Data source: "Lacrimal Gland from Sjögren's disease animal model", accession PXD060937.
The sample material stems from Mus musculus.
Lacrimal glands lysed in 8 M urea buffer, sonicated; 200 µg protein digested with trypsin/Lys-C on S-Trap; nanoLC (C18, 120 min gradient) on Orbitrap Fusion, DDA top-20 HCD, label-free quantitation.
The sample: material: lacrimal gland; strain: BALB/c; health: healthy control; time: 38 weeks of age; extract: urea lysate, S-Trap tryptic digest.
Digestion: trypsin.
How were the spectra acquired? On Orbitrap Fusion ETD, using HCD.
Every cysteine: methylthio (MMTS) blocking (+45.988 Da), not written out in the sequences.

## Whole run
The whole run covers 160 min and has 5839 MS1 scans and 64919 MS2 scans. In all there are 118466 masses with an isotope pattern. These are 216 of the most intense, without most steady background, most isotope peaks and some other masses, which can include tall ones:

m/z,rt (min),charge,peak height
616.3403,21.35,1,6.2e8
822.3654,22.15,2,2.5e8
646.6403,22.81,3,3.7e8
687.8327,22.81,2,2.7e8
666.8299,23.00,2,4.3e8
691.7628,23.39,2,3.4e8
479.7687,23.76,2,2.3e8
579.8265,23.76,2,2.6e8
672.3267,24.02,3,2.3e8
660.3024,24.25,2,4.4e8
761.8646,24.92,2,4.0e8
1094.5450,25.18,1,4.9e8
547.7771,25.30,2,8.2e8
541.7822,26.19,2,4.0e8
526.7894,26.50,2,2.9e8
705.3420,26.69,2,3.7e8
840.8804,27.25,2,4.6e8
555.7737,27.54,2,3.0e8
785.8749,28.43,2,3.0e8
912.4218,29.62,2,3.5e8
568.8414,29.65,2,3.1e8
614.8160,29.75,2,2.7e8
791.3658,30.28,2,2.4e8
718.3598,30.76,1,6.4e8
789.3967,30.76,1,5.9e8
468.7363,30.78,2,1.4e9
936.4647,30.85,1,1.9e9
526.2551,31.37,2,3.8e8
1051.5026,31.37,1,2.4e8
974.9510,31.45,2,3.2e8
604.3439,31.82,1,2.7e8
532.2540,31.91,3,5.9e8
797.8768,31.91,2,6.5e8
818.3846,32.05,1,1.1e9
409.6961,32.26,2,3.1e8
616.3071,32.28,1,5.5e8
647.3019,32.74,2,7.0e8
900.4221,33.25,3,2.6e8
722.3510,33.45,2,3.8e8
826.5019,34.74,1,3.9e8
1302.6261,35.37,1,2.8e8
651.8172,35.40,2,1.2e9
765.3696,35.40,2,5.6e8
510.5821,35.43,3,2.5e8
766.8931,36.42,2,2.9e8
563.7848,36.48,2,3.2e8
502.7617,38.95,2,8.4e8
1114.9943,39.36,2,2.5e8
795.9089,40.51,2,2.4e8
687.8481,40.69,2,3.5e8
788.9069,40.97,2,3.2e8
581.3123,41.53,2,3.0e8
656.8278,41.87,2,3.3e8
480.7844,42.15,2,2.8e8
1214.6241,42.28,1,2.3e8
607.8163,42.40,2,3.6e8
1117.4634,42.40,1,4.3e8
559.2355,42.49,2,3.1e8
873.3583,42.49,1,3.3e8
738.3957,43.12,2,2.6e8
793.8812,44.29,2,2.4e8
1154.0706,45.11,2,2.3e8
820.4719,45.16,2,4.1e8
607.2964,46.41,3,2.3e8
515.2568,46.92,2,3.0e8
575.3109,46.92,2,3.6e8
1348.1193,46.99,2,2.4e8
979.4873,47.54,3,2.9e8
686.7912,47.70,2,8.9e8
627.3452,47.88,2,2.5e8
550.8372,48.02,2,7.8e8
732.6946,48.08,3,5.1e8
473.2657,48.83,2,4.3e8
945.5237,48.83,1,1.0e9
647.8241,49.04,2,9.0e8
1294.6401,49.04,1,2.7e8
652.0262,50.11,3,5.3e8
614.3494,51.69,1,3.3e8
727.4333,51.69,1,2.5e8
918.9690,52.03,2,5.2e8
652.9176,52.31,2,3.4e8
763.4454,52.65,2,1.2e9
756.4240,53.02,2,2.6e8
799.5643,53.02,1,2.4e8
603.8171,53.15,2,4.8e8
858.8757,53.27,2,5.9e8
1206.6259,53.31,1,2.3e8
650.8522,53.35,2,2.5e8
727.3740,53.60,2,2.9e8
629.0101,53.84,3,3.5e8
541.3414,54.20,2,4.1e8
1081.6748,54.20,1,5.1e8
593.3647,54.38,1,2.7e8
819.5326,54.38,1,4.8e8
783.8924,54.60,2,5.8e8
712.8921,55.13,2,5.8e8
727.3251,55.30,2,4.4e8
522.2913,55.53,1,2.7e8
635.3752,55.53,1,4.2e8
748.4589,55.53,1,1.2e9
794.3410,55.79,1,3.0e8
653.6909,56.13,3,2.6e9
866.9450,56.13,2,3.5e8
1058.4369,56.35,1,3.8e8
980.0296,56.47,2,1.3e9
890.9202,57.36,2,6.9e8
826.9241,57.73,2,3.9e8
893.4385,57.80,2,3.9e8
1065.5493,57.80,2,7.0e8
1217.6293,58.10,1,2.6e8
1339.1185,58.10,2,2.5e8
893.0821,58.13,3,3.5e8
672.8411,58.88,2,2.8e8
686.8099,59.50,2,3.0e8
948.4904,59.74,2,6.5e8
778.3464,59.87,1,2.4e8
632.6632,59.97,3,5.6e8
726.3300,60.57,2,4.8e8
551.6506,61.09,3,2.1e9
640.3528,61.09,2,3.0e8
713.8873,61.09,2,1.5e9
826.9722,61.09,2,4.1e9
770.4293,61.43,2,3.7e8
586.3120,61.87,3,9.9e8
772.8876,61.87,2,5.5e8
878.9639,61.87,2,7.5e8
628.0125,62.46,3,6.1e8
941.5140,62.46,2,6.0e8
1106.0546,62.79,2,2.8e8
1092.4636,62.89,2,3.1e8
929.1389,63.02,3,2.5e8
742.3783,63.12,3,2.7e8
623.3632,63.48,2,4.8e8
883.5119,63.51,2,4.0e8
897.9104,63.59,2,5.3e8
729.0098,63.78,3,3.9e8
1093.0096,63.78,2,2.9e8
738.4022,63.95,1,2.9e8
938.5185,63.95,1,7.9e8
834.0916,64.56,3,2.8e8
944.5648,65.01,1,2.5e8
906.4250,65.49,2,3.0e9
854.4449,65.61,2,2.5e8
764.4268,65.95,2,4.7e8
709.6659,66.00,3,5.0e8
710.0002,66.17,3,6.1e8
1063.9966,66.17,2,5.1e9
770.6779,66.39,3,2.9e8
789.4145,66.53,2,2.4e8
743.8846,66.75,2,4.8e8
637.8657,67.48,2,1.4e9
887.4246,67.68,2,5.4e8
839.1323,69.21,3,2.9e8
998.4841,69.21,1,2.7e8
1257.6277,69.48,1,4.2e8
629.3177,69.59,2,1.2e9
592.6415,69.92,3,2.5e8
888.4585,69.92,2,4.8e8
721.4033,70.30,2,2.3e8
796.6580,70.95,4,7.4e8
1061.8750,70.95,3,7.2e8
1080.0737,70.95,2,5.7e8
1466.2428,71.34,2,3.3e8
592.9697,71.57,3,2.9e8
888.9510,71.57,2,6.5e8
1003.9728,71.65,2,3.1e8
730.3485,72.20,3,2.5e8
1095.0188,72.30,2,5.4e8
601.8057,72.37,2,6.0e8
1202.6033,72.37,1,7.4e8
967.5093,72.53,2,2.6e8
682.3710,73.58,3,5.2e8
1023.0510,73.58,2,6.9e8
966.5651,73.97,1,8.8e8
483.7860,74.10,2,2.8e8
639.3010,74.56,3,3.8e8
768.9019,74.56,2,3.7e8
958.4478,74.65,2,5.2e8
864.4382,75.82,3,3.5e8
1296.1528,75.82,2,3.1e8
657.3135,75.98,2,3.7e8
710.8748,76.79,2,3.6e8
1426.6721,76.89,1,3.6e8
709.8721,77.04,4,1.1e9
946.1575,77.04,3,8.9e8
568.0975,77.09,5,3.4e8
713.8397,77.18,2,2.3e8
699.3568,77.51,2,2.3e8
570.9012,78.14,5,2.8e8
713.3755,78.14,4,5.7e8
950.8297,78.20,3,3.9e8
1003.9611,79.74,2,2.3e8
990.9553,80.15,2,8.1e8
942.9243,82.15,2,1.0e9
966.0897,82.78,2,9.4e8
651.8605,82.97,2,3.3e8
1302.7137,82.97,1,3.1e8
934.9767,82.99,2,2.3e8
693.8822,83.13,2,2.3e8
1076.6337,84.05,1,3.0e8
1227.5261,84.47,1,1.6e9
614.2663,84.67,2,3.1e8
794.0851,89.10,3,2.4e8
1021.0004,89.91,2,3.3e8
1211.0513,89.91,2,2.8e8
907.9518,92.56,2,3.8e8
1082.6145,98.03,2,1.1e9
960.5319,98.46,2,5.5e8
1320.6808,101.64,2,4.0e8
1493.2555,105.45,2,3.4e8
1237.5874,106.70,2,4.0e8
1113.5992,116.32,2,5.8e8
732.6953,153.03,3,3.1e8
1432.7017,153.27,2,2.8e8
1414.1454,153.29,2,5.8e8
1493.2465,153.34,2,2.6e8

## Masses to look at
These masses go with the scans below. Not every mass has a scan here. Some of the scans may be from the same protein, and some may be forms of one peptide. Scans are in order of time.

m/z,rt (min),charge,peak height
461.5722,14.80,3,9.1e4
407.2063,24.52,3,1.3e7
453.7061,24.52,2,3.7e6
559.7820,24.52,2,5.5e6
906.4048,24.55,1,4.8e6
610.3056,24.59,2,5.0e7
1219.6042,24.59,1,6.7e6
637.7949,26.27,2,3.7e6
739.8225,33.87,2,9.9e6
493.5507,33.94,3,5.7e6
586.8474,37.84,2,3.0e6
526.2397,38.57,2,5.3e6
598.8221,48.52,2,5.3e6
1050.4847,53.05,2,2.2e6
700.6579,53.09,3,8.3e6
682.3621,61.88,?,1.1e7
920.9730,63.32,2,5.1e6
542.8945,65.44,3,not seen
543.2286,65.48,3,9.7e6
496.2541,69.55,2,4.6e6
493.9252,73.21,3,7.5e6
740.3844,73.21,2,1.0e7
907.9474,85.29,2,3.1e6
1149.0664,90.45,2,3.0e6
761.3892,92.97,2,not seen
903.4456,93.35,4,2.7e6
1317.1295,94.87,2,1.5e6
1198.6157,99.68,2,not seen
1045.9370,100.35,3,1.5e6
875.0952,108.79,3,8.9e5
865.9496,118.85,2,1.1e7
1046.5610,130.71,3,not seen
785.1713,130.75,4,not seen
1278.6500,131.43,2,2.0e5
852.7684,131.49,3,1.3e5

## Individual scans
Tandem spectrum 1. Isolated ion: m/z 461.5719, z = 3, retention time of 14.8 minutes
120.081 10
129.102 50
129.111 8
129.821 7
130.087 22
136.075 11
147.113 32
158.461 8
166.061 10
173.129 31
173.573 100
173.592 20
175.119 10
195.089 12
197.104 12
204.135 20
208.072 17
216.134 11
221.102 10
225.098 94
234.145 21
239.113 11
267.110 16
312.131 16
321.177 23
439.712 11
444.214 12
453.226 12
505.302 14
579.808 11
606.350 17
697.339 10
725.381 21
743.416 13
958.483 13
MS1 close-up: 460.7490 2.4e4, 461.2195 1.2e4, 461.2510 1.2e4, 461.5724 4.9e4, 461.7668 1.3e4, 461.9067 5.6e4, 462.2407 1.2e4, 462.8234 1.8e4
Proposed peptides:
  SHSLSQHTAISSK | 0.99
Fragment ions:
* 129.102 = y(1)-H2O
* 130.087 = y(1)-NH3
* 147.113 = y(1)
* 197.104 = a(2)
* 216.134 = y(2)-H2O
* 221.102 = int(HT-H2O)
* 225.098 = b(2)
* 234.145 = y(2)
* 239.113 = int(HT)
* 312.131 = b(3)
* 321.177 = y(3)
* 439.712 = b(8)++
* 505.302 = y(5)
* 579.808 = y(11)++
* 606.350 = y(6)
* 725.381 = y(7)-H2O
* 743.416 = y(7)
* 958.483 = y(9)

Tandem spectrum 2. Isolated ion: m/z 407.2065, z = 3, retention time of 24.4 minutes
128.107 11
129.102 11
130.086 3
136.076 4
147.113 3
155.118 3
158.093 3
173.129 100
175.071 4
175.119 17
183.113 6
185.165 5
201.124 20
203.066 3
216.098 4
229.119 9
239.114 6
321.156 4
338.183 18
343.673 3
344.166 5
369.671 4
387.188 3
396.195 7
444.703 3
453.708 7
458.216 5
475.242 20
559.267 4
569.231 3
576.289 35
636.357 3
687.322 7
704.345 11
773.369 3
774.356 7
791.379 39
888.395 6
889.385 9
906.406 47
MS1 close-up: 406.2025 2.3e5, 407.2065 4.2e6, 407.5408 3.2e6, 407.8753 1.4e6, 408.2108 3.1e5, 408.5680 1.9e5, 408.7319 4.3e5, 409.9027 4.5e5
Proposed peptides:
  TVIDSQTHYR | 0.99
Fragment ions:
* 136.076 = immonium Y
* 158.093 = y(1)-NH3
* 173.129 = a(2)
* 175.071 = int(DS-CO)
* 175.119 = y(1)
* 183.113 = b(2)-H2O
* 201.124 = b(2)
* 203.066 = int(DS)
* 216.098 = int(SQ)
* 229.119 = int(ID)
* 239.114 = int(TH)
* 321.156 = y(2)-NH3
* 338.183 = y(2)
* 343.673 = y(5)-H2O++
* 344.166 = y(5)-NH3++
* 387.188 = y(6)-H2O++
* 396.195 = y(6)++
* 444.703 = y(7)-H2O++
* 453.708 = y(7)++
* 458.216 = y(3)-NH3
* 475.242 = y(3)
* 559.267 = y(4)-NH3
* 576.289 = y(4)
* 687.322 = y(5)-NH3
* 704.345 = y(5)
* 773.369 = y(6)-H2O
* 774.356 = y(6)-NH3
* 791.379 = y(6)
* 888.395 = y(7)-H2O
* 889.385 = y(7)-NH3
* 906.406 = y(7)

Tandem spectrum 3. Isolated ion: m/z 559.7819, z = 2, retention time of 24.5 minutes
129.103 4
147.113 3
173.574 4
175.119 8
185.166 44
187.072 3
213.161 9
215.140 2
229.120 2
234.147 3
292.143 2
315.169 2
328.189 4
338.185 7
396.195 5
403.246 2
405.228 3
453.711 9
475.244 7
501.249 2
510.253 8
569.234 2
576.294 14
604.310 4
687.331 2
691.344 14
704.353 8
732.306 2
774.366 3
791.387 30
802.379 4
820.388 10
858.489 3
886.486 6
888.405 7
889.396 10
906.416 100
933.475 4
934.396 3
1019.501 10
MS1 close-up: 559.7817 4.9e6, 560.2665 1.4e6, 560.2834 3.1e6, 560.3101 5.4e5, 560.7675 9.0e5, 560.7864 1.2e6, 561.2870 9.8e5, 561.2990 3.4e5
Relative to scan 2, this peptide measures about 101.05 Da lighter. The two peak together, so the shorter may have broken off the longer in the ion source. Shared peaks include scan 2's y(2), y(3), y(4), y(5), y(6), y(6)++, y(7) and y(7)++.
Proposed peptides:
  VIDSQTHYR | 0.99
Fragment ions:
* 175.119 = y(1)
* 185.166 = a(2)
* 213.161 = b(2)
* 229.120 = int(ID)
* 328.189 = b(3)
* 338.185 = y(2)
* 396.195 = y(6)++
* 453.711 = y(7)++
* 475.244 = y(3)
* 501.249 = y(8)-H2O++
* 510.253 = y(8)++
* 576.294 = y(4)
* 687.331 = y(5)-NH3
* 704.353 = y(5)
* 774.366 = y(6)-NH3
* 791.387 = y(6)
* 888.405 = y(7)-H2O
* 889.396 = y(7)-NH3
* 906.416 = y(7)
* 1019.501 = y(8)

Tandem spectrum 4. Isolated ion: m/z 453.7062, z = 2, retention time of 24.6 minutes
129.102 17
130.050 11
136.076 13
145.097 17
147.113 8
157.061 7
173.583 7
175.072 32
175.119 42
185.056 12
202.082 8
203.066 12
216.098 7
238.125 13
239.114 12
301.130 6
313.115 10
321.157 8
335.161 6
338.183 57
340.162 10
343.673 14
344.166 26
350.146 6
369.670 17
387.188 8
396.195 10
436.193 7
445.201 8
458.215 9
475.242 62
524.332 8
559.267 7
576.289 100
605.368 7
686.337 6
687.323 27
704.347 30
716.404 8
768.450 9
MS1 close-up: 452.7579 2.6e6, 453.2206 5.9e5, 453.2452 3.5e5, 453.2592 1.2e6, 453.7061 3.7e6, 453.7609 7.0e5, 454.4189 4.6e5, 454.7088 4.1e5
Compared with scan 3, the neutral mass is about 212.15 Da lighter. The two peak together, so the shorter may have broken off the longer in the ion source. Shared peaks include that scan's y(1), y(2), y(3), y(4), y(5) and y(6)++.
Proposed peptides:
  DSQTHYR | 0.99
Fragment ions:
* 136.076 = immonium Y
* 175.072 = a(2)
* 175.119 = y(1)
* 185.056 = b(2)-H2O
* 203.066 = b(2)
* 216.098 = int(SQ)
* 239.114 = int(TH)
* 301.130 = int(HY)
* 313.115 = b(3)-H2O
* 321.157 = y(2)-NH3
* 338.183 = y(2)
* 343.673 = y(5)-H2O++
* 344.166 = y(5)-NH3++
* 387.188 = y(6)-H2O++
* 396.195 = y(6)++
* 458.215 = y(3)-NH3
* 475.242 = y(3)
* 559.267 = y(4)-NH3
* 576.289 = y(4)
* 686.337 = y(5)-H2O
* 687.323 = y(5)-NH3
* 704.347 = y(5)

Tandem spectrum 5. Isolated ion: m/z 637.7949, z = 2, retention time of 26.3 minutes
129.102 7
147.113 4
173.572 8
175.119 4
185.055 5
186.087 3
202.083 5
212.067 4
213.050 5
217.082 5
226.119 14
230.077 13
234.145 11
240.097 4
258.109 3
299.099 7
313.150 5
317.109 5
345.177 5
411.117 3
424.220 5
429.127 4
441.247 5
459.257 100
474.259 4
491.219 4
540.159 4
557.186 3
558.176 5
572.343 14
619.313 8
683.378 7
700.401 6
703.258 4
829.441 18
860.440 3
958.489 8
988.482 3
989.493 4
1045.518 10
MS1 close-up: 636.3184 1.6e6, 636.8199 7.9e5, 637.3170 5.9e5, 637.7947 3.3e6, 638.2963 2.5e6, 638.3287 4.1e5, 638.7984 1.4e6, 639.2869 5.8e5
Proposed peptides:
  DNSEEQIPQSK | 0.99
Fragment ions:
* 129.102 = y(1)-H2O
* 147.113 = y(1)
* 202.083 = a(2)
* 212.067 = b(2)-H2O
* 213.050 = b(2)-NH3
* 217.082 = int(SE)
* 226.119 = int(PQ)
* 230.077 = b(2)
* 234.145 = y(2)
* 240.097 = int(EQ-H2O)
* 258.109 = int(EQ)
* 299.099 = b(3)-H2O
* 313.150 = int(PQS)
* 317.109 = b(3)
* 345.177 = y(3)-NH3
* 429.127 = b(4)-NH3
* 441.247 = y(4)-H2O
* 459.257 = y(4)
* 557.186 = b(5)-H2O
* 558.176 = b(5)-NH3
* 572.343 = y(5)
* 683.378 = y(6)-NH3
* 700.401 = y(6)
* 703.258 = b(6)
* 829.441 = y(7)
* 958.489 = y(8)
* 1045.518 = y(9)

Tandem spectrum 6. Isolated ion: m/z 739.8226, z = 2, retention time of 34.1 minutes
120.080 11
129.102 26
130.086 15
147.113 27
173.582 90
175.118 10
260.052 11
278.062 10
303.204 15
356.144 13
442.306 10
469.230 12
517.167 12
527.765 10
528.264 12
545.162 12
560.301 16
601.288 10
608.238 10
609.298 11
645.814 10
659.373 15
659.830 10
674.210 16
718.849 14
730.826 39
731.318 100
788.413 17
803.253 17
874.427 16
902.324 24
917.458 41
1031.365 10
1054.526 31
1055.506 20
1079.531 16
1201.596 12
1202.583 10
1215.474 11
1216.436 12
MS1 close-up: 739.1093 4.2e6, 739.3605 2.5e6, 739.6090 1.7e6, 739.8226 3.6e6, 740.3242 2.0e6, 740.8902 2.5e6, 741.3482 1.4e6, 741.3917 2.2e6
Proposed peptides:
  QCFHEEVEQGVK | 0.99
Fragment ions:
* 120.080 = immonium F
* 129.102 = y(1)-H2O
* 130.086 = y(1)-NH3
* 147.113 = y(1)
* 260.052 = b(2)-H2O
* 278.062 = b(2)
* 303.204 = y(3)
* 527.765 = y(9)++
* 528.264 = y(9)++ iso1
* 545.162 = b(4)-NH3
* 560.301 = y(5)
* 601.288 = y(10)++
* 608.238 = b(10)-H2O++
* 659.373 = y(6)
* 674.210 = b(5)-NH3
* 730.826 = prec-H2O++
* 731.318 = prec-NH3++
* 788.413 = y(7)
* 803.253 = b(6)-NH3
* 902.324 = b(7)-NH3
* 917.458 = y(8)
* 1031.365 = b(8)-NH3
* 1054.526 = y(9)
* 1201.596 = y(10)
* 1215.474 = b(10)-H2O
* 1216.436 = b(10)-NH3

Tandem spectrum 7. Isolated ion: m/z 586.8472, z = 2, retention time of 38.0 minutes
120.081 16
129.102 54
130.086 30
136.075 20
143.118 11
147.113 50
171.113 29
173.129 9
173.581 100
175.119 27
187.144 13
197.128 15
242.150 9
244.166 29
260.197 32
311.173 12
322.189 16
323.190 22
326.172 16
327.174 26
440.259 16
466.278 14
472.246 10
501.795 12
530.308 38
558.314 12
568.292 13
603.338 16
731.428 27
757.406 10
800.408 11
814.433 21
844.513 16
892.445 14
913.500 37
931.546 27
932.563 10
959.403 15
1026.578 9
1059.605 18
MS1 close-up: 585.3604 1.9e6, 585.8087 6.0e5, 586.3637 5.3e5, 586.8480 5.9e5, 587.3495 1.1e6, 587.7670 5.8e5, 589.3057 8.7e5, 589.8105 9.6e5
Proposed peptides:
  LGASLKDEVLK | 0.99
Fragment ions:
* 129.102 = y(1)-H2O
* 130.086 = y(1)-NH3
* 143.118 = a(2)
* 147.113 = y(1)
* 171.113 = b(2)
* 242.150 = b(3)
* 260.197 = y(2)
* 311.173 = b(4)-H2O
* 466.278 = y(8)++
* 501.795 = y(9)++
* 530.308 = y(10)++
* 603.338 = y(5)
* 731.428 = y(6)
* 814.433 = b(8)
* 844.513 = y(7)
* 913.500 = b(9)
* 931.546 = y(8)
* 1026.578 = b(10)
* 1059.605 = y(10)

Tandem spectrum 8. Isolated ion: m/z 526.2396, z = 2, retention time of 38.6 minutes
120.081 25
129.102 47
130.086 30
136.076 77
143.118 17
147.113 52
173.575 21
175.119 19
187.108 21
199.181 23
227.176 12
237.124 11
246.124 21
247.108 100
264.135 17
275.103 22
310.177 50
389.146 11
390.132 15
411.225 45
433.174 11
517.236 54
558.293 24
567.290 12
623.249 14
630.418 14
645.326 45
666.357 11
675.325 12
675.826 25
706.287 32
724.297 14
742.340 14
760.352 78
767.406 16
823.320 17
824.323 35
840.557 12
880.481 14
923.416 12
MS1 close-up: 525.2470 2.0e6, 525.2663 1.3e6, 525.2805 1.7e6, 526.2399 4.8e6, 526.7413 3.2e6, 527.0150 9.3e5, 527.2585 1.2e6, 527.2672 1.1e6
Proposed peptides:
  QYDSFTYK | 0.99
Fragment ions:
* 120.081 = immonium F
* 129.102 = y(1)-H2O
* 130.086 = y(1)-NH3
* 136.076 = immonium Y
* 147.113 = y(1)
* 264.135 = a(2)
* 275.103 = b(2)-NH3
* 310.177 = y(2)
* 389.146 = b(3)-H2O
* 390.132 = b(3)-NH3
* 411.225 = y(3)
* 517.236 = prec-H2O++
* 558.293 = y(4)
* 623.249 = b(5)-H2O
* 645.326 = y(5)
* 724.297 = b(6)-H2O
* 742.340 = y(6)-H2O
* 760.352 = y(6)
* 923.416 = y(7)

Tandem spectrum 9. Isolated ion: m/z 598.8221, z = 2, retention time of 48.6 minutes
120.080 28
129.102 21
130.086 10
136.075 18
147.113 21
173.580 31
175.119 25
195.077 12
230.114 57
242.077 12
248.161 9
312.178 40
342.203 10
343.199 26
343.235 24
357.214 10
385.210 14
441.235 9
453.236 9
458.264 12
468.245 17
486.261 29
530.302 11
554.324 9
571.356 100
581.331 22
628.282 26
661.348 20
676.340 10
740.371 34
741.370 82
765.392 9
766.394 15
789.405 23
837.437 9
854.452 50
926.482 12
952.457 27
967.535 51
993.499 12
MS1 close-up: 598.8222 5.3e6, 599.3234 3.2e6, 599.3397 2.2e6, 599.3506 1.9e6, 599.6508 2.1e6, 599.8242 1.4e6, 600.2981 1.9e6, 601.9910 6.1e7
Proposed peptides:
  TQLLLNSDHR | 0.99
Fragment ions:
* 175.119 = y(1)
* 230.114 = b(2)
* 312.178 = y(2)
* 343.199 = b(3)
* 628.282 = y(5)
* 741.370 = y(6)
* 854.452 = y(7)
* 967.535 = y(8)

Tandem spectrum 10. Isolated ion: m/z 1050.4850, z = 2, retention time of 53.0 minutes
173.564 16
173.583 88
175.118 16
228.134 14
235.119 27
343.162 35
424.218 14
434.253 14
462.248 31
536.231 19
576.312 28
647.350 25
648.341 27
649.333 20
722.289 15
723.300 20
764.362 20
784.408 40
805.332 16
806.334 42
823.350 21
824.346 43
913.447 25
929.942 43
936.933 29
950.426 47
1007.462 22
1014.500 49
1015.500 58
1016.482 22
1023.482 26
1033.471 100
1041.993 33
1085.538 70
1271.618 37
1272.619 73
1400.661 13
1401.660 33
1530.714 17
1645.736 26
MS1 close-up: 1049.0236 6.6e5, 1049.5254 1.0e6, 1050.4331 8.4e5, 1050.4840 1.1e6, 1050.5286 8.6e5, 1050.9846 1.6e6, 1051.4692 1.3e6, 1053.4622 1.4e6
Proposed peptides:
  LDNLDEEWATEHASQVSR | 0.95
Fragment ions:
* 175.118 = y(1)
* 343.162 = b(3)
* 576.312 = y(5)
* 647.350 = y(6)
* 784.408 = y(7)
* 913.447 = y(8)
* 1014.500 = y(9)
* 1015.500 = y(9) iso1
* 1085.538 = y(10)
* 1271.618 = y(11)
* 1400.661 = y(12)

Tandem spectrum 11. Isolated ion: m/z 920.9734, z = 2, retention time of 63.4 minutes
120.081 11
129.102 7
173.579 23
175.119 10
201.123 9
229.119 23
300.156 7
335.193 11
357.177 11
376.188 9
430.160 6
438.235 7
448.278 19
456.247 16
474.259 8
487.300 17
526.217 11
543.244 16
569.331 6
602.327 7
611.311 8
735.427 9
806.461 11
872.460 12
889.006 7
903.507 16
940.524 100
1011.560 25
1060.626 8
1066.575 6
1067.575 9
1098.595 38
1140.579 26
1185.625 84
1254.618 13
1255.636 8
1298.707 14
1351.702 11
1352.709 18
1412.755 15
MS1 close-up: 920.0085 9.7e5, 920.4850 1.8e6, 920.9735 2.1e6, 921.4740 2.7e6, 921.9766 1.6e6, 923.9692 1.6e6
Proposed peptides:
  IDAENLSSAPQLDQALR | 0.99
Fragment ions:
* 175.119 = y(1)
* 201.123 = a(2)
* 229.119 = b(2)
* 300.156 = b(3)
* 357.177 = int(ENL)
* 430.160 = int(DAEN)
* 487.300 = y(4)
* 526.217 = b(5)-NH3
* 543.244 = b(5)
* 602.327 = y(5)
* 940.524 = y(8)
* 1011.560 = y(9)
* 1098.595 = y(10)
* 1185.625 = y(11)
* 1298.707 = y(12)
* 1412.755 = y(13)

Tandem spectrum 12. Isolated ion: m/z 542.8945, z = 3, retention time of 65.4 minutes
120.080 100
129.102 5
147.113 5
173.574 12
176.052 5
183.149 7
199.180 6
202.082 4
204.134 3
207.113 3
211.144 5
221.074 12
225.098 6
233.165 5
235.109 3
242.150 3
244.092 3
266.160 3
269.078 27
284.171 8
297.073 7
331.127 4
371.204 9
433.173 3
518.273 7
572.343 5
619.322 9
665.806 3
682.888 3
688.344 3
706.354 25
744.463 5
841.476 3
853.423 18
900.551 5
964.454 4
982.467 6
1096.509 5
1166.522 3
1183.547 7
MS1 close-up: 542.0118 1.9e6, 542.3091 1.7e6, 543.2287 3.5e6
Proposed peptides:
  FCFSNEFSTFSHK | 0.99
Fragment ions:
* 120.080 = immonium F
* 129.102 = y(1)-H2O
* 147.113 = y(1)
* 202.082 = int(SN)
* 207.113 = int(FS-CO)
* 225.098 = int(SH)
* 235.109 = int(FS)
* 244.092 = int(NE)
* 266.160 = y(2)-H2O
* 269.078 = a(2)
* 284.171 = y(2)
* 297.073 = b(2)
* 331.127 = int(SNE)
* 371.204 = y(3)
* 518.273 = y(4)
* 619.322 = y(5)
* 665.806 = y(11)++
* 688.344 = y(6)-H2O
* 706.354 = y(6)
* 853.423 = y(7)
* 964.454 = y(8)-H2O
* 982.467 = y(8)
* 1096.509 = y(9)
* 1166.522 = y(10)-NH3
* 1183.547 = y(10)

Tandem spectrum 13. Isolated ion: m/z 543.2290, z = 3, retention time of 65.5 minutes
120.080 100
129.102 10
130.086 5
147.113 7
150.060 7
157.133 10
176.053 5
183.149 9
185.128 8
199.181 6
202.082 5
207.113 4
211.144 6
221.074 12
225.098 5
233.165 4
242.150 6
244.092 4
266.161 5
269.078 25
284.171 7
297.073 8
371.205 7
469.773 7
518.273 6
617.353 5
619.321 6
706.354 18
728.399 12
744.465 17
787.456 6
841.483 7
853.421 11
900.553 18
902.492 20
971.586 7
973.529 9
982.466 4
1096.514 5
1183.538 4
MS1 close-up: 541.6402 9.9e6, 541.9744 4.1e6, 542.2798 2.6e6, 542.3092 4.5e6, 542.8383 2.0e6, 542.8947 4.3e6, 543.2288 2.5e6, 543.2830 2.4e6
Proposed peptides:
  FCFSNEFSTFSHK isolated at M+1 | 0.99
Fragment ions:
* 120.080 = immonium F
* 129.102 = y(1)-H2O
* 130.086 = y(1)-NH3
* 147.113 = y(1)
* 202.082 = int(SN)
* 225.098 = int(SH)
* 244.092 = int(NE)
* 266.161 = y(2)-H2O
* 269.078 = a(2)
* 284.171 = y(2)
* 297.073 = b(2)
* 371.205 = y(3)
* 518.273 = y(4)
* 619.321 = y(5)
* 706.354 = y(6)
* 853.421 = y(7)
* 982.466 = y(8)
* 1096.514 = y(9)
* 1183.538 = y(10)

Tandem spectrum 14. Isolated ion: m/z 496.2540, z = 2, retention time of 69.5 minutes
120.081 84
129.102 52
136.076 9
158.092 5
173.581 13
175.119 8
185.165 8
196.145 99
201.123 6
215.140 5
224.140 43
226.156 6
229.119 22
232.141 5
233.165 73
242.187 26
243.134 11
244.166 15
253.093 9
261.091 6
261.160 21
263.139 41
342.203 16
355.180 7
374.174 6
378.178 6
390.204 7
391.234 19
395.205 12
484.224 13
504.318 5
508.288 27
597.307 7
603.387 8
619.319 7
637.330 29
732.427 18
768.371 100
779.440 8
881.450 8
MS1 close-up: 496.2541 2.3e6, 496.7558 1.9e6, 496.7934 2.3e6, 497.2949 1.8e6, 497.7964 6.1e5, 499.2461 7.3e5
Proposed peptides: unknown

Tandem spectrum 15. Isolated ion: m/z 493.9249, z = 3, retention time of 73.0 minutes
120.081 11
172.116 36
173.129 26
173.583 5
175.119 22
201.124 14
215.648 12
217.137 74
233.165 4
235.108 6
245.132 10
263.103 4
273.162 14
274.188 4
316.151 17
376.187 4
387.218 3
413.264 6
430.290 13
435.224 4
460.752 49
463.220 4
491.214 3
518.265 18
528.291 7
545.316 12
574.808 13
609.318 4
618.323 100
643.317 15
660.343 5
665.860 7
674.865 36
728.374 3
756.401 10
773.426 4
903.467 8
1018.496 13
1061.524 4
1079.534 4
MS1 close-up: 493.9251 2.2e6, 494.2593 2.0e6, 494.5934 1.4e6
Proposed peptides:
  MLSLDFLDDVRR | 0.99
Fragment ions:
* 120.081 = immonium F
* 173.129 = int(LS-CO)
* 175.119 = y(1)
* 201.124 = int(LS)
* 215.648 = y(3)++
* 217.137 = a(2)
* 235.108 = int(DF-CO)
* 245.132 = b(2)
* 263.103 = int(DF)
* 273.162 = y(4)++
* 316.151 = int(SLD)
* 376.187 = int(LDF)
* 387.218 = y(6)++
* 413.264 = y(3)-NH3
* 430.290 = y(3)
* 460.752 = y(7)++
* 463.220 = int(SLDF)
* 491.214 = int(DFLD)
* 518.265 = y(8)++
* 528.291 = y(4)-NH3
* 545.316 = y(4)
* 574.808 = y(9)++
* 609.318 = y(10)-H2O++
* 618.323 = y(10)++
* 643.317 = y(5)-NH3
* 660.343 = y(5)
* 665.860 = y(11)-H2O++
* 674.865 = y(11)++
* 756.401 = y(6)-NH3
* 773.426 = y(6)
* 903.467 = y(7)-NH3
* 1018.496 = y(8)-NH3

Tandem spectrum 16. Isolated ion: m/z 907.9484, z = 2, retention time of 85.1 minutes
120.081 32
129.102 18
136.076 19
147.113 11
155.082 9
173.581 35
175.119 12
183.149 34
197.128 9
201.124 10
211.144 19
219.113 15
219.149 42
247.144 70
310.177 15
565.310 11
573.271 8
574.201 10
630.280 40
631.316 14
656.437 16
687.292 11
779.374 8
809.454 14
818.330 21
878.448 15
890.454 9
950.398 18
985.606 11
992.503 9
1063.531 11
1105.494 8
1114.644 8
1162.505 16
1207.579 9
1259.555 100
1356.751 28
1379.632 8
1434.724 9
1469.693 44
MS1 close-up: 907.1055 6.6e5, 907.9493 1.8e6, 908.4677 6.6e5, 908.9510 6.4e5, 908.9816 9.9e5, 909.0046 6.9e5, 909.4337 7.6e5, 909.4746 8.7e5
Proposed peptides:
  VFVPLPGSTVMLCDYK | 0.99
Fragment ions:
* 120.081 = immonium F
* 129.102 = y(1)-H2O
* 136.076 = immonium Y
* 147.113 = y(1)
* 155.082 = int(PG)
* 183.149 = int(PL-CO)
* 197.128 = int(VP)
* 201.124 = int(TV)
* 211.144 = int(PL)
* 219.149 = a(2)
* 247.144 = b(2)
* 310.177 = y(2)
* 573.271 = int(PGSTVM)
* 574.201 = y(4)
* 630.280 = y(11)++
* 687.292 = y(5)
* 818.330 = y(6)
* 1105.494 = y(9)
* 1162.505 = y(10)
* 1259.555 = y(11)
* 1469.693 = y(13)

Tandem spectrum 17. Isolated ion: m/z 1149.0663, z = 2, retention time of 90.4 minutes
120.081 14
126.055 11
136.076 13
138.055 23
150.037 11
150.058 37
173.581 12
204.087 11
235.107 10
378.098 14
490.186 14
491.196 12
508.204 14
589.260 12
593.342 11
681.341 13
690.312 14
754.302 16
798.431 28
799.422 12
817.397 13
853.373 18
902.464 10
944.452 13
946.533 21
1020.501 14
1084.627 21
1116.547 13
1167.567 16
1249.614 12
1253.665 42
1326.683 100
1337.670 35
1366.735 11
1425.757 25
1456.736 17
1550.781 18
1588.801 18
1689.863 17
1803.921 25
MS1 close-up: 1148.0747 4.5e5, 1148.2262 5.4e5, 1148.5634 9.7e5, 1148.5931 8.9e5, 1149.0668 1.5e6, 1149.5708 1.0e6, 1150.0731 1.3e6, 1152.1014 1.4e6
Proposed peptides:
  DGTYAVTYVPLTAGMYTLTMK isolated at M+1 | 0.90
Fragment ions:
* 136.076 = immonium Y
* 490.186 = b(5)-H2O
* 508.204 = b(5)
* 589.260 = b(6)-H2O
* 593.342 = y(5)
* 690.312 = b(7)-H2O
* 853.373 = b(8)-H2O
* 944.452 = y(8)
* 1116.547 = y(10)
* 1326.683 = y(12)
* 1425.757 = y(13)
* 1588.801 = y(14)
* 1689.863 = y(15)

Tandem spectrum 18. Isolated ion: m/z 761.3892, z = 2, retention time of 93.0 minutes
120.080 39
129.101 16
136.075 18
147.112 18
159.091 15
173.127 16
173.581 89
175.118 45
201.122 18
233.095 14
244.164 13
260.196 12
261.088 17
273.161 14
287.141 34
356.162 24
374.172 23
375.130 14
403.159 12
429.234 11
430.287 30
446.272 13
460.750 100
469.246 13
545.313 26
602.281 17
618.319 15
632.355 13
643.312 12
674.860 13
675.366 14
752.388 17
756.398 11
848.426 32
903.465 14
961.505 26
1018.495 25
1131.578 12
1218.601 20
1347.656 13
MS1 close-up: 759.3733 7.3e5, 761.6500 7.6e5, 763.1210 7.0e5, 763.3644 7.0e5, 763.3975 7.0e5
Relative to scan 15, the neutral mass is about 42.01 Da heavier. Recurring here: scan 15's y(1), y(3), y(4), y(7)++, y(10)++ and y(11)++. Moved by the same mass: that scan's b(2) to 287.141.
Proposed peptides:
  [+42.0106]-MLSLDFLDDVRR | 0.99
Fragment ions:
* 120.080 = immonium F
* 173.127 = int(LS-CO)
* 175.118 = y(1)
* 201.122 = int(LS)
* 287.141 = b(2)
* 356.162 = b(3)-H2O
* 374.172 = b(3)
* 429.234 = int(LSLD)
* 430.287 = y(3)
* 460.750 = y(7)++
* 469.246 = b(4)-H2O
* 545.313 = y(4)
* 602.281 = b(5)
* 618.319 = y(10)++
* 643.312 = y(5)-NH3
* 674.860 = y(11)++
* 675.366 = y(11)++ iso1
* 752.388 = prec-H2O++
* 756.398 = y(6)-NH3
* 903.465 = y(7)-NH3
* 1018.495 = y(8)-NH3
* 1131.578 = y(9)-NH3
* 1218.601 = y(10)-NH3
* 1347.656 = b(11)

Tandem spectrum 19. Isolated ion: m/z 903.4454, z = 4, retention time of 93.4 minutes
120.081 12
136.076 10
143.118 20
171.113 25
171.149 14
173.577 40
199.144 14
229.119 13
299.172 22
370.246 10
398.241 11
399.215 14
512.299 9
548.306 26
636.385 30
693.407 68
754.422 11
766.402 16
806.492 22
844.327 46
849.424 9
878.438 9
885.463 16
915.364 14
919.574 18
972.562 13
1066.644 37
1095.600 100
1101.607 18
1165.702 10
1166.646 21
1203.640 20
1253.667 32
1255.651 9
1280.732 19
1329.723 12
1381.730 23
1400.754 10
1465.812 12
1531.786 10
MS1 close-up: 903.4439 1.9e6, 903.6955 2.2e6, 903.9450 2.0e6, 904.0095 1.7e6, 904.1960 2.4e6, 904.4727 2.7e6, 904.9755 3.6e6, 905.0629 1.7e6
Proposed peptides:
  VAAGVLCELAQDKEAADAIDAEGASAPLMELLHSR | 0.90
Fragment ions:
* 143.118 = a(2)
* 171.113 = b(2)
* 299.172 = b(4)
* 370.246 = a(5)
* 398.241 = b(5)
* 399.215 = y(3)
* 512.299 = y(4)
* 548.306 = y(9)++
* 754.422 = y(6)
* 885.463 = y(7)
* 1095.600 = y(9)
* 1166.646 = y(10)
* 1253.667 = y(11)
* 1381.730 = y(13)
Likely interfering peptide: DLLGQDVFLIGPPGPLR (2+), giving b(2) 229.119, y(6) 636.385, y(7) 693.407, y(8) 806.492, y(9) 919.574, y(10) 1066.644, y(12) 1280.732, y(14) 1465.812

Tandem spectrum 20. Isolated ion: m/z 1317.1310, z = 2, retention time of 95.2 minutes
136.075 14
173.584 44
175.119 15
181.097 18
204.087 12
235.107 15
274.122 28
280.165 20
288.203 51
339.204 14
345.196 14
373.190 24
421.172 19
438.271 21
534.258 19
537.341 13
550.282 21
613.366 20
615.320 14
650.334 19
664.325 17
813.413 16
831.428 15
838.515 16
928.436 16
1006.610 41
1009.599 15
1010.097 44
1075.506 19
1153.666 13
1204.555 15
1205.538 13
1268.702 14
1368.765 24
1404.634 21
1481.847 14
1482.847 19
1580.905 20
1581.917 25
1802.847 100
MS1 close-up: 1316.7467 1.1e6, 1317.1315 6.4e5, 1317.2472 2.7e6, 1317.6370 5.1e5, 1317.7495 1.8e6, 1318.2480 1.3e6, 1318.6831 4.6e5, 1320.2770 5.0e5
Proposed peptides:
  YAIGEPTVPSTLAEEFTYNPFMR | 0.90
Fragment ions:
* 136.075 = immonium Y
* 175.119 = y(1)
* 235.107 = b(2)
* 534.258 = b(5)
* 550.282 = y(4)
* 664.325 = y(5)
* 813.413 = b(8)-H2O
* 831.428 = b(8)
* 928.436 = y(7)
* 1075.506 = y(8)
* 1204.555 = y(9)
* 1404.634 = y(11)
* 1802.847 = y(15)
Likely interfering peptide: AMAVLEPLQVVITNFPAPKPLDIR (2+), giving b(3) 274.122, y(2) 288.203, b(4) 373.190, y(5) 613.366, b(6) 615.320, y(7) 838.515, y(9) 1006.610, y(12) 1368.765, y(13) 1481.847

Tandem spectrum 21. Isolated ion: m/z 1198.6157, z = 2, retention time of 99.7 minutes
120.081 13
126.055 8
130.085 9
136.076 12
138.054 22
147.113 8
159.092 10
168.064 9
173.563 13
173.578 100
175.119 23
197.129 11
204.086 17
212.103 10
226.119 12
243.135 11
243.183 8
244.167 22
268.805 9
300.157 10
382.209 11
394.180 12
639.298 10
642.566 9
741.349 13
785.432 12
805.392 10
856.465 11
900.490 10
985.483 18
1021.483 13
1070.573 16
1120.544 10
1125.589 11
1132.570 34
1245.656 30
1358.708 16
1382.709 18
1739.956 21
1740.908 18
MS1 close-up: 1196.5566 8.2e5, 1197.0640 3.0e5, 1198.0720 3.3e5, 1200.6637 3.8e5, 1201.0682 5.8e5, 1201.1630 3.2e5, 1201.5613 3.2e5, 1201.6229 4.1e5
Proposed peptides:
  LEEGDLPNAVLLFEAAVQQDPK | 0.90
Fragment ions:
* 120.081 = immonium F
* 130.085 = y(1)-NH3
* 147.113 = y(1)
* 243.135 = b(2)
* 244.167 = y(2)
* 382.209 = int(PNAV)
* 639.298 = b(6)-H2O
* 785.432 = y(7)
* 856.465 = y(8)
* 985.483 = y(9)
* 1021.483 = b(10)-NH3
* 1132.570 = y(10)
* 1245.656 = y(11)
* 1358.708 = y(12)
* 1739.956 = y(16)

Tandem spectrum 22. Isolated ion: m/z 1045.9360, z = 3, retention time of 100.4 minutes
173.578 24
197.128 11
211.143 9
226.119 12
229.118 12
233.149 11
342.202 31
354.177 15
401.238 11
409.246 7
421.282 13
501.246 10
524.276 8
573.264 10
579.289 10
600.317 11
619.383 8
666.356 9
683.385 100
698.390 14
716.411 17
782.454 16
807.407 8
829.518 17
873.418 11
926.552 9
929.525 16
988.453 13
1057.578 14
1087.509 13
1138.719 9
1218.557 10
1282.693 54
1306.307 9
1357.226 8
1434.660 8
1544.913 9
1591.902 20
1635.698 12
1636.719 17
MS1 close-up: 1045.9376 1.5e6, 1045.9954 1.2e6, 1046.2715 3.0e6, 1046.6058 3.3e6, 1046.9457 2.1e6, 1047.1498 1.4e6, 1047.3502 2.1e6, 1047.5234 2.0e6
Proposed peptides:
  FSSAPLIPLPTPPIIPVLPQQFVPPTNVR | 0.90
Fragment ions:
* 197.128 = int(PV)
* 211.143 = int(PL)
* 226.119 = int(PQ)
* 342.202 = y(6)++
* 354.177 = int(PQQ)
* 409.246 = int(PLPT)
* 421.282 = int(PLIP)
* 501.246 = int(PQQF)
* 600.317 = int(PQQFV)
* 619.383 = int(PTPPII)
* 666.356 = y(6)-NH3
* 683.385 = y(6)
* 698.390 = y(12)++
* 716.411 = b(7)
* 782.454 = y(7)
* 926.552 = b(9)
* 929.525 = y(8)
* 1057.578 = y(9)
* 1282.693 = y(11)
* 1544.913 = b(15)
* 1591.902 = y(14)

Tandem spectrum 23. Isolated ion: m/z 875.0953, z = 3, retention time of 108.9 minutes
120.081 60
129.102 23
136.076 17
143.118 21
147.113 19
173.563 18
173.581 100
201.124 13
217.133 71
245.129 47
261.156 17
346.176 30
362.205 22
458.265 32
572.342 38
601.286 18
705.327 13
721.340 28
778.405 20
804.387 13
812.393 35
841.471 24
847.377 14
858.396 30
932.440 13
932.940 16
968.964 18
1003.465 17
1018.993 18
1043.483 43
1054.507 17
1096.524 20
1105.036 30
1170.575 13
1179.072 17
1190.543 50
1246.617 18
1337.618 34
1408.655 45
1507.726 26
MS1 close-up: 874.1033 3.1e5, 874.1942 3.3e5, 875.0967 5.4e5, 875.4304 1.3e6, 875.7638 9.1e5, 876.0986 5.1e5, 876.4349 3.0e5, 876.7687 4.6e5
Proposed peptides:
  GLPFTATAEEVVAFFGQHCPITGGK | 0.99
Fragment ions:
* 120.081 = immonium F
* 129.102 = y(1)-H2O
* 143.118 = a(2)
* 147.113 = y(1)
* 217.133 = int(PF-CO)
* 245.129 = int(PF)
* 261.156 = y(3)
* 346.176 = int(PFT)
* 362.205 = y(4)
* 458.265 = y(5)-NH3
* 572.342 = y(6)
* 721.340 = y(7)
* 858.396 = y(8)
* 932.940 = y(17)++
* 1018.993 = y(19)++
* 1043.483 = y(10)
* 1054.507 = y(20)++
* 1096.524 = y(21)-NH3++
* 1105.036 = y(21)++
* 1190.543 = y(11)
* 1337.618 = y(12)
* 1408.655 = y(13)
* 1507.726 = y(14)

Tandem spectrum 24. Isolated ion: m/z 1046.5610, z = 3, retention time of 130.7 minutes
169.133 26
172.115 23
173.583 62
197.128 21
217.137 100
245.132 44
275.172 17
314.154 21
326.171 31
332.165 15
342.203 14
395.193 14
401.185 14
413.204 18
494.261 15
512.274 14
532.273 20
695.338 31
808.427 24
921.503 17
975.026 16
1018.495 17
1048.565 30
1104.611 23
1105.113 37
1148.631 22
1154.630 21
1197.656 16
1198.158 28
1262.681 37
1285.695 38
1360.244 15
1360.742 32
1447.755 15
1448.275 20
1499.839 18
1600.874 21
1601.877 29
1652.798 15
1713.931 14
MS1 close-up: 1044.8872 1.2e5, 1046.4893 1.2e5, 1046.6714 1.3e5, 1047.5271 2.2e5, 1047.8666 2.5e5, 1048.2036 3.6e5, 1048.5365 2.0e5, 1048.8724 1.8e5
Proposed peptides:
  MLSSPVESVLFYAITTLHNLLLYQEGAK | 0.99
Fragment ions:
* 169.133 = int(PV-CO)
* 197.128 = int(PV)
* 217.137 = a(2)
* 245.132 = b(2)
* 275.172 = y(3)
* 314.154 = b(3)-H2O
* 326.171 = int(PVE)
* 332.165 = b(3)
* 401.185 = b(4)-H2O
* 413.204 = int(SPVE)
* 512.274 = int(PVESV)
* 532.273 = y(5)
* 695.338 = y(6)
* 808.427 = y(7)
* 921.503 = y(8)
* 1104.611 = y(19)++
* 1105.113 = y(19)++ iso1
* 1148.631 = y(10)
* 1197.656 = y(21)++
* 1198.158 = y(21)++ iso1
* 1285.695 = y(11)
* 1360.244 = y(24)++
* 1360.742 = y(24)++ iso1
* 1499.839 = y(13)
* 1600.874 = y(14)
* 1601.877 = y(14) iso1

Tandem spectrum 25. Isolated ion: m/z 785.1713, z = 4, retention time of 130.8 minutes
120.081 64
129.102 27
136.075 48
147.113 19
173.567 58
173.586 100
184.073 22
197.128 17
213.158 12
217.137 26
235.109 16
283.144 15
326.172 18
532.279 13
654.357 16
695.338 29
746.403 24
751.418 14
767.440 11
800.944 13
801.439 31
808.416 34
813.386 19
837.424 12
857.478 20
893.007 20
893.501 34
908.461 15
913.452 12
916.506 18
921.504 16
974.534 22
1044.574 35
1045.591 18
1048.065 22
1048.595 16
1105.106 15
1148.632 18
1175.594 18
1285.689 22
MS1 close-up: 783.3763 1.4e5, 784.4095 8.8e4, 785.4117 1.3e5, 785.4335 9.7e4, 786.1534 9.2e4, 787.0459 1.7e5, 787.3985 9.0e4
Same neutral mass as scan 24, in a different charge state and at about the same time. The peaks in common include scan 24's y(5), y(6), y(7), y(8), y(10) and y(11).
Proposed peptides:
  MLSSPVESVLFYAITTLHNLLLYQEGAK | 0.90
Fragment ions:
* 120.081 = immonium F
* 129.102 = y(1)-H2O
* 136.075 = immonium Y
* 147.113 = y(1)
* 197.128 = int(PV)
* 213.158 = int(VL)
* 217.137 = a(2)
* 235.109 = int(YA)
* 326.172 = int(PVE)
* 532.279 = y(5)
* 695.338 = y(6)
* 800.944 = y(14)++
* 808.416 = y(7)
* 813.386 = b(8)-H2O
* 857.478 = y(15)++
* 893.007 = y(16)++
* 921.504 = y(8)
* 974.534 = y(17)++
* 1048.065 = y(18)++
* 1148.632 = y(10)
* 1285.689 = y(11)

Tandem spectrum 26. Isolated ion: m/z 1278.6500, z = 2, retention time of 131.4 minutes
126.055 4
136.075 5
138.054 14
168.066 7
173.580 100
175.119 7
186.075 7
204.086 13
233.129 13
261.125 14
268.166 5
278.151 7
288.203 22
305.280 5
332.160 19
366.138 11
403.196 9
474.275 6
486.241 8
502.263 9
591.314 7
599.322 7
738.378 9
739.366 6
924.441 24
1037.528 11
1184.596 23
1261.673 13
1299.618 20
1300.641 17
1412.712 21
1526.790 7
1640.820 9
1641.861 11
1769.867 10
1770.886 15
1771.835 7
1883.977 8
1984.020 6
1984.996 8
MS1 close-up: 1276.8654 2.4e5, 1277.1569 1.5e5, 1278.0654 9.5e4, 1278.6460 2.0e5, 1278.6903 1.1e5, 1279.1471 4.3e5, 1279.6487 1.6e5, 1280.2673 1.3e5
Proposed peptides:
  GLPYAATIEDILDFLGEFSTDIR | 0.99
Fragment ions:
* 136.075 = immonium Y
* 175.119 = y(1)
* 268.166 = b(3)
* 288.203 = y(2)
* 332.160 = int(PYA)
* 403.196 = int(PYAA)
* 474.275 = a(5)
* 502.263 = b(5)
* 591.314 = y(5)
* 738.378 = y(6)
* 924.441 = y(8)
* 1037.528 = y(9)
* 1184.596 = y(10)
* 1299.618 = y(11)
* 1412.712 = y(12)
* 1640.820 = y(14)
* 1769.867 = y(15)
* 1984.020 = y(17)

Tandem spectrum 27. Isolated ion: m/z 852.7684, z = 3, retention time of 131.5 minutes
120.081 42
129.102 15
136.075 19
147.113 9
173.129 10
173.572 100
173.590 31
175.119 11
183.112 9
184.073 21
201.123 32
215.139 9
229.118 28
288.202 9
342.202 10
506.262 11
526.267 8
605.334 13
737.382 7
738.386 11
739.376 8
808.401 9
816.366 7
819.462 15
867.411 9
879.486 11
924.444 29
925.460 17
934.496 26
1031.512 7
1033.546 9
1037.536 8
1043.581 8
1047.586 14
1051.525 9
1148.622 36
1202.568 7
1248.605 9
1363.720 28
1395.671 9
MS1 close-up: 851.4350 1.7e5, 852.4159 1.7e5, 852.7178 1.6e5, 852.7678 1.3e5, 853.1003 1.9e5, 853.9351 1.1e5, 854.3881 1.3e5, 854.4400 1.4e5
Same neutral mass as scan 26, at another charge and at about the same time. Shared peaks include scan 26's y(1), y(2), y(6), y(8) and y(9).
Proposed peptides:
  GLPYAATIEDILDFLGEFSTDIR | 0.90
Fragment ions:
* 120.081 = immonium F
* 136.075 = immonium Y
* 175.119 = y(1)
* 288.202 = y(2)
* 342.202 = int(DIL)
* 738.386 = y(6)
* 867.411 = y(7)
* 924.444 = y(8)
* 1031.512 = b(10)
* 1037.536 = y(9)
* 1395.671 = y(12)-NH3

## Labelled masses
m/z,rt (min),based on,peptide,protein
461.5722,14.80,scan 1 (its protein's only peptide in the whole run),SHSLSQHTAISSK,Nup153 (rests on one peptide)
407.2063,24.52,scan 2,TVIDSQTHYR,Tmed3
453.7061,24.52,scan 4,DSQTHYR,Tmed3
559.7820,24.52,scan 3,VIDSQTHYR,Tmed3
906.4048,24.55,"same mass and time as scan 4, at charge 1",DSQTHYR,Tmed3
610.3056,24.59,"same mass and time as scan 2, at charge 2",TVIDSQTHYR,Tmed3
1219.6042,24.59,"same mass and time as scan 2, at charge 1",TVIDSQTHYR,Tmed3
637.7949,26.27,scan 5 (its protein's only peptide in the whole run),DNSEEQIPQSK,Wfdc12 (rests on one peptide)
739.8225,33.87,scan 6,QCFHEEVEQGVK,Tmed3
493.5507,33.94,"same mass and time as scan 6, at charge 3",QCFHEEVEQGVK,Tmed3
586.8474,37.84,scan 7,LGASLKDEVLK,Rps2
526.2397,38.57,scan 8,QYDSFTYK,Tmed3
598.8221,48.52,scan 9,TQLLLNSDHR,Odr4
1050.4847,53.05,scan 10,LDNLDEEWATEHASQVSR,Odr4
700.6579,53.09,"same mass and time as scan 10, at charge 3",LDNLDEEWATEHASQVSR,Odr4
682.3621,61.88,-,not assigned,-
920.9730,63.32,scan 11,IDAENLSSAPQLDQALR,Esrp1
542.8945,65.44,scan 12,FCFSNEFSTFSHK,Tmed3
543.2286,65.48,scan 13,FCFSNEFSTFSHK isolated at M+1,Tmed3
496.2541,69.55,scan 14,not assigned,-
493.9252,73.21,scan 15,MLSLDFLDDVRR,Sec11a
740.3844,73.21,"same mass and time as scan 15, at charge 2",MLSLDFLDDVRR,Sec11a
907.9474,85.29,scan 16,VFVPLPGSTVMLCDYK,Odr4
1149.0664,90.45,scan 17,DGTYAVTYVPLTAGMYTLTMK isolated at M+1,-
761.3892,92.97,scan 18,[+42.0106]-MLSLDFLDDVRR,Sec11a
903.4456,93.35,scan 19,VAAGVLCELAQDKEAADAIDAEGASAPLMELLHSR,Jup
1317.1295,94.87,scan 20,YAIGEPTVPSTLAEEFTYNPFMR,Hagh
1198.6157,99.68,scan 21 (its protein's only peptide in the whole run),LEEGDLPNAVLLFEAAVQQDPK,Pex5 (rests on one peptide)
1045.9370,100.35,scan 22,FSSAPLIPLPTPPIIPVLPQQFVPPTNVR,Esrp1
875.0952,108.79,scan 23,GLPFTATAEEVVAFFGQHCPITGGK,Esrp1
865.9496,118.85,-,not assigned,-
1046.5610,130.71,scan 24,MLSSPVESVLFYAITTLHNLLLYQEGAK,Jup
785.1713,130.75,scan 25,MLSSPVESVLFYAITTLHNLLLYQEGAK,Jup
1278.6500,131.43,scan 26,GLPYAATIEDILDFLGEFSTDIR,Esrp1
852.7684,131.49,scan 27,GLPYAATIEDILDFLGEFSTDIR,Esrp1

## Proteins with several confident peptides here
- Scans 2, 3, 4, 6, 8, 12 and 13: 6 peptides of Transmembrane emp24 domain-containing protein 3 (Tmed3, Q78IS1). These scans cover residues 43-54, 88-95, 104-116 and 157-166 of its 221 residues.
- Scans 9, 10 and 16: 3 peptides of Protein odr-4 homolog (Odr4, Q4PJX1). These scans cover residues 64-81, 257-266 and 340-355 of its 447 residues.
- Scans 11, 22, 23, 26 and 27: 4 peptides of Epithelial splicing regulatory protein 1 (Esrp1, Q3US41). These scans cover residues 70-86, 331-355, 415-443 and 450-472 of its 680 residues.
- Scans 19, 24 and 25: 2 peptides of Junction plakoglobin (Jup, Q02257). These scans cover residues 234-261 and 603-637 of its 745 residues.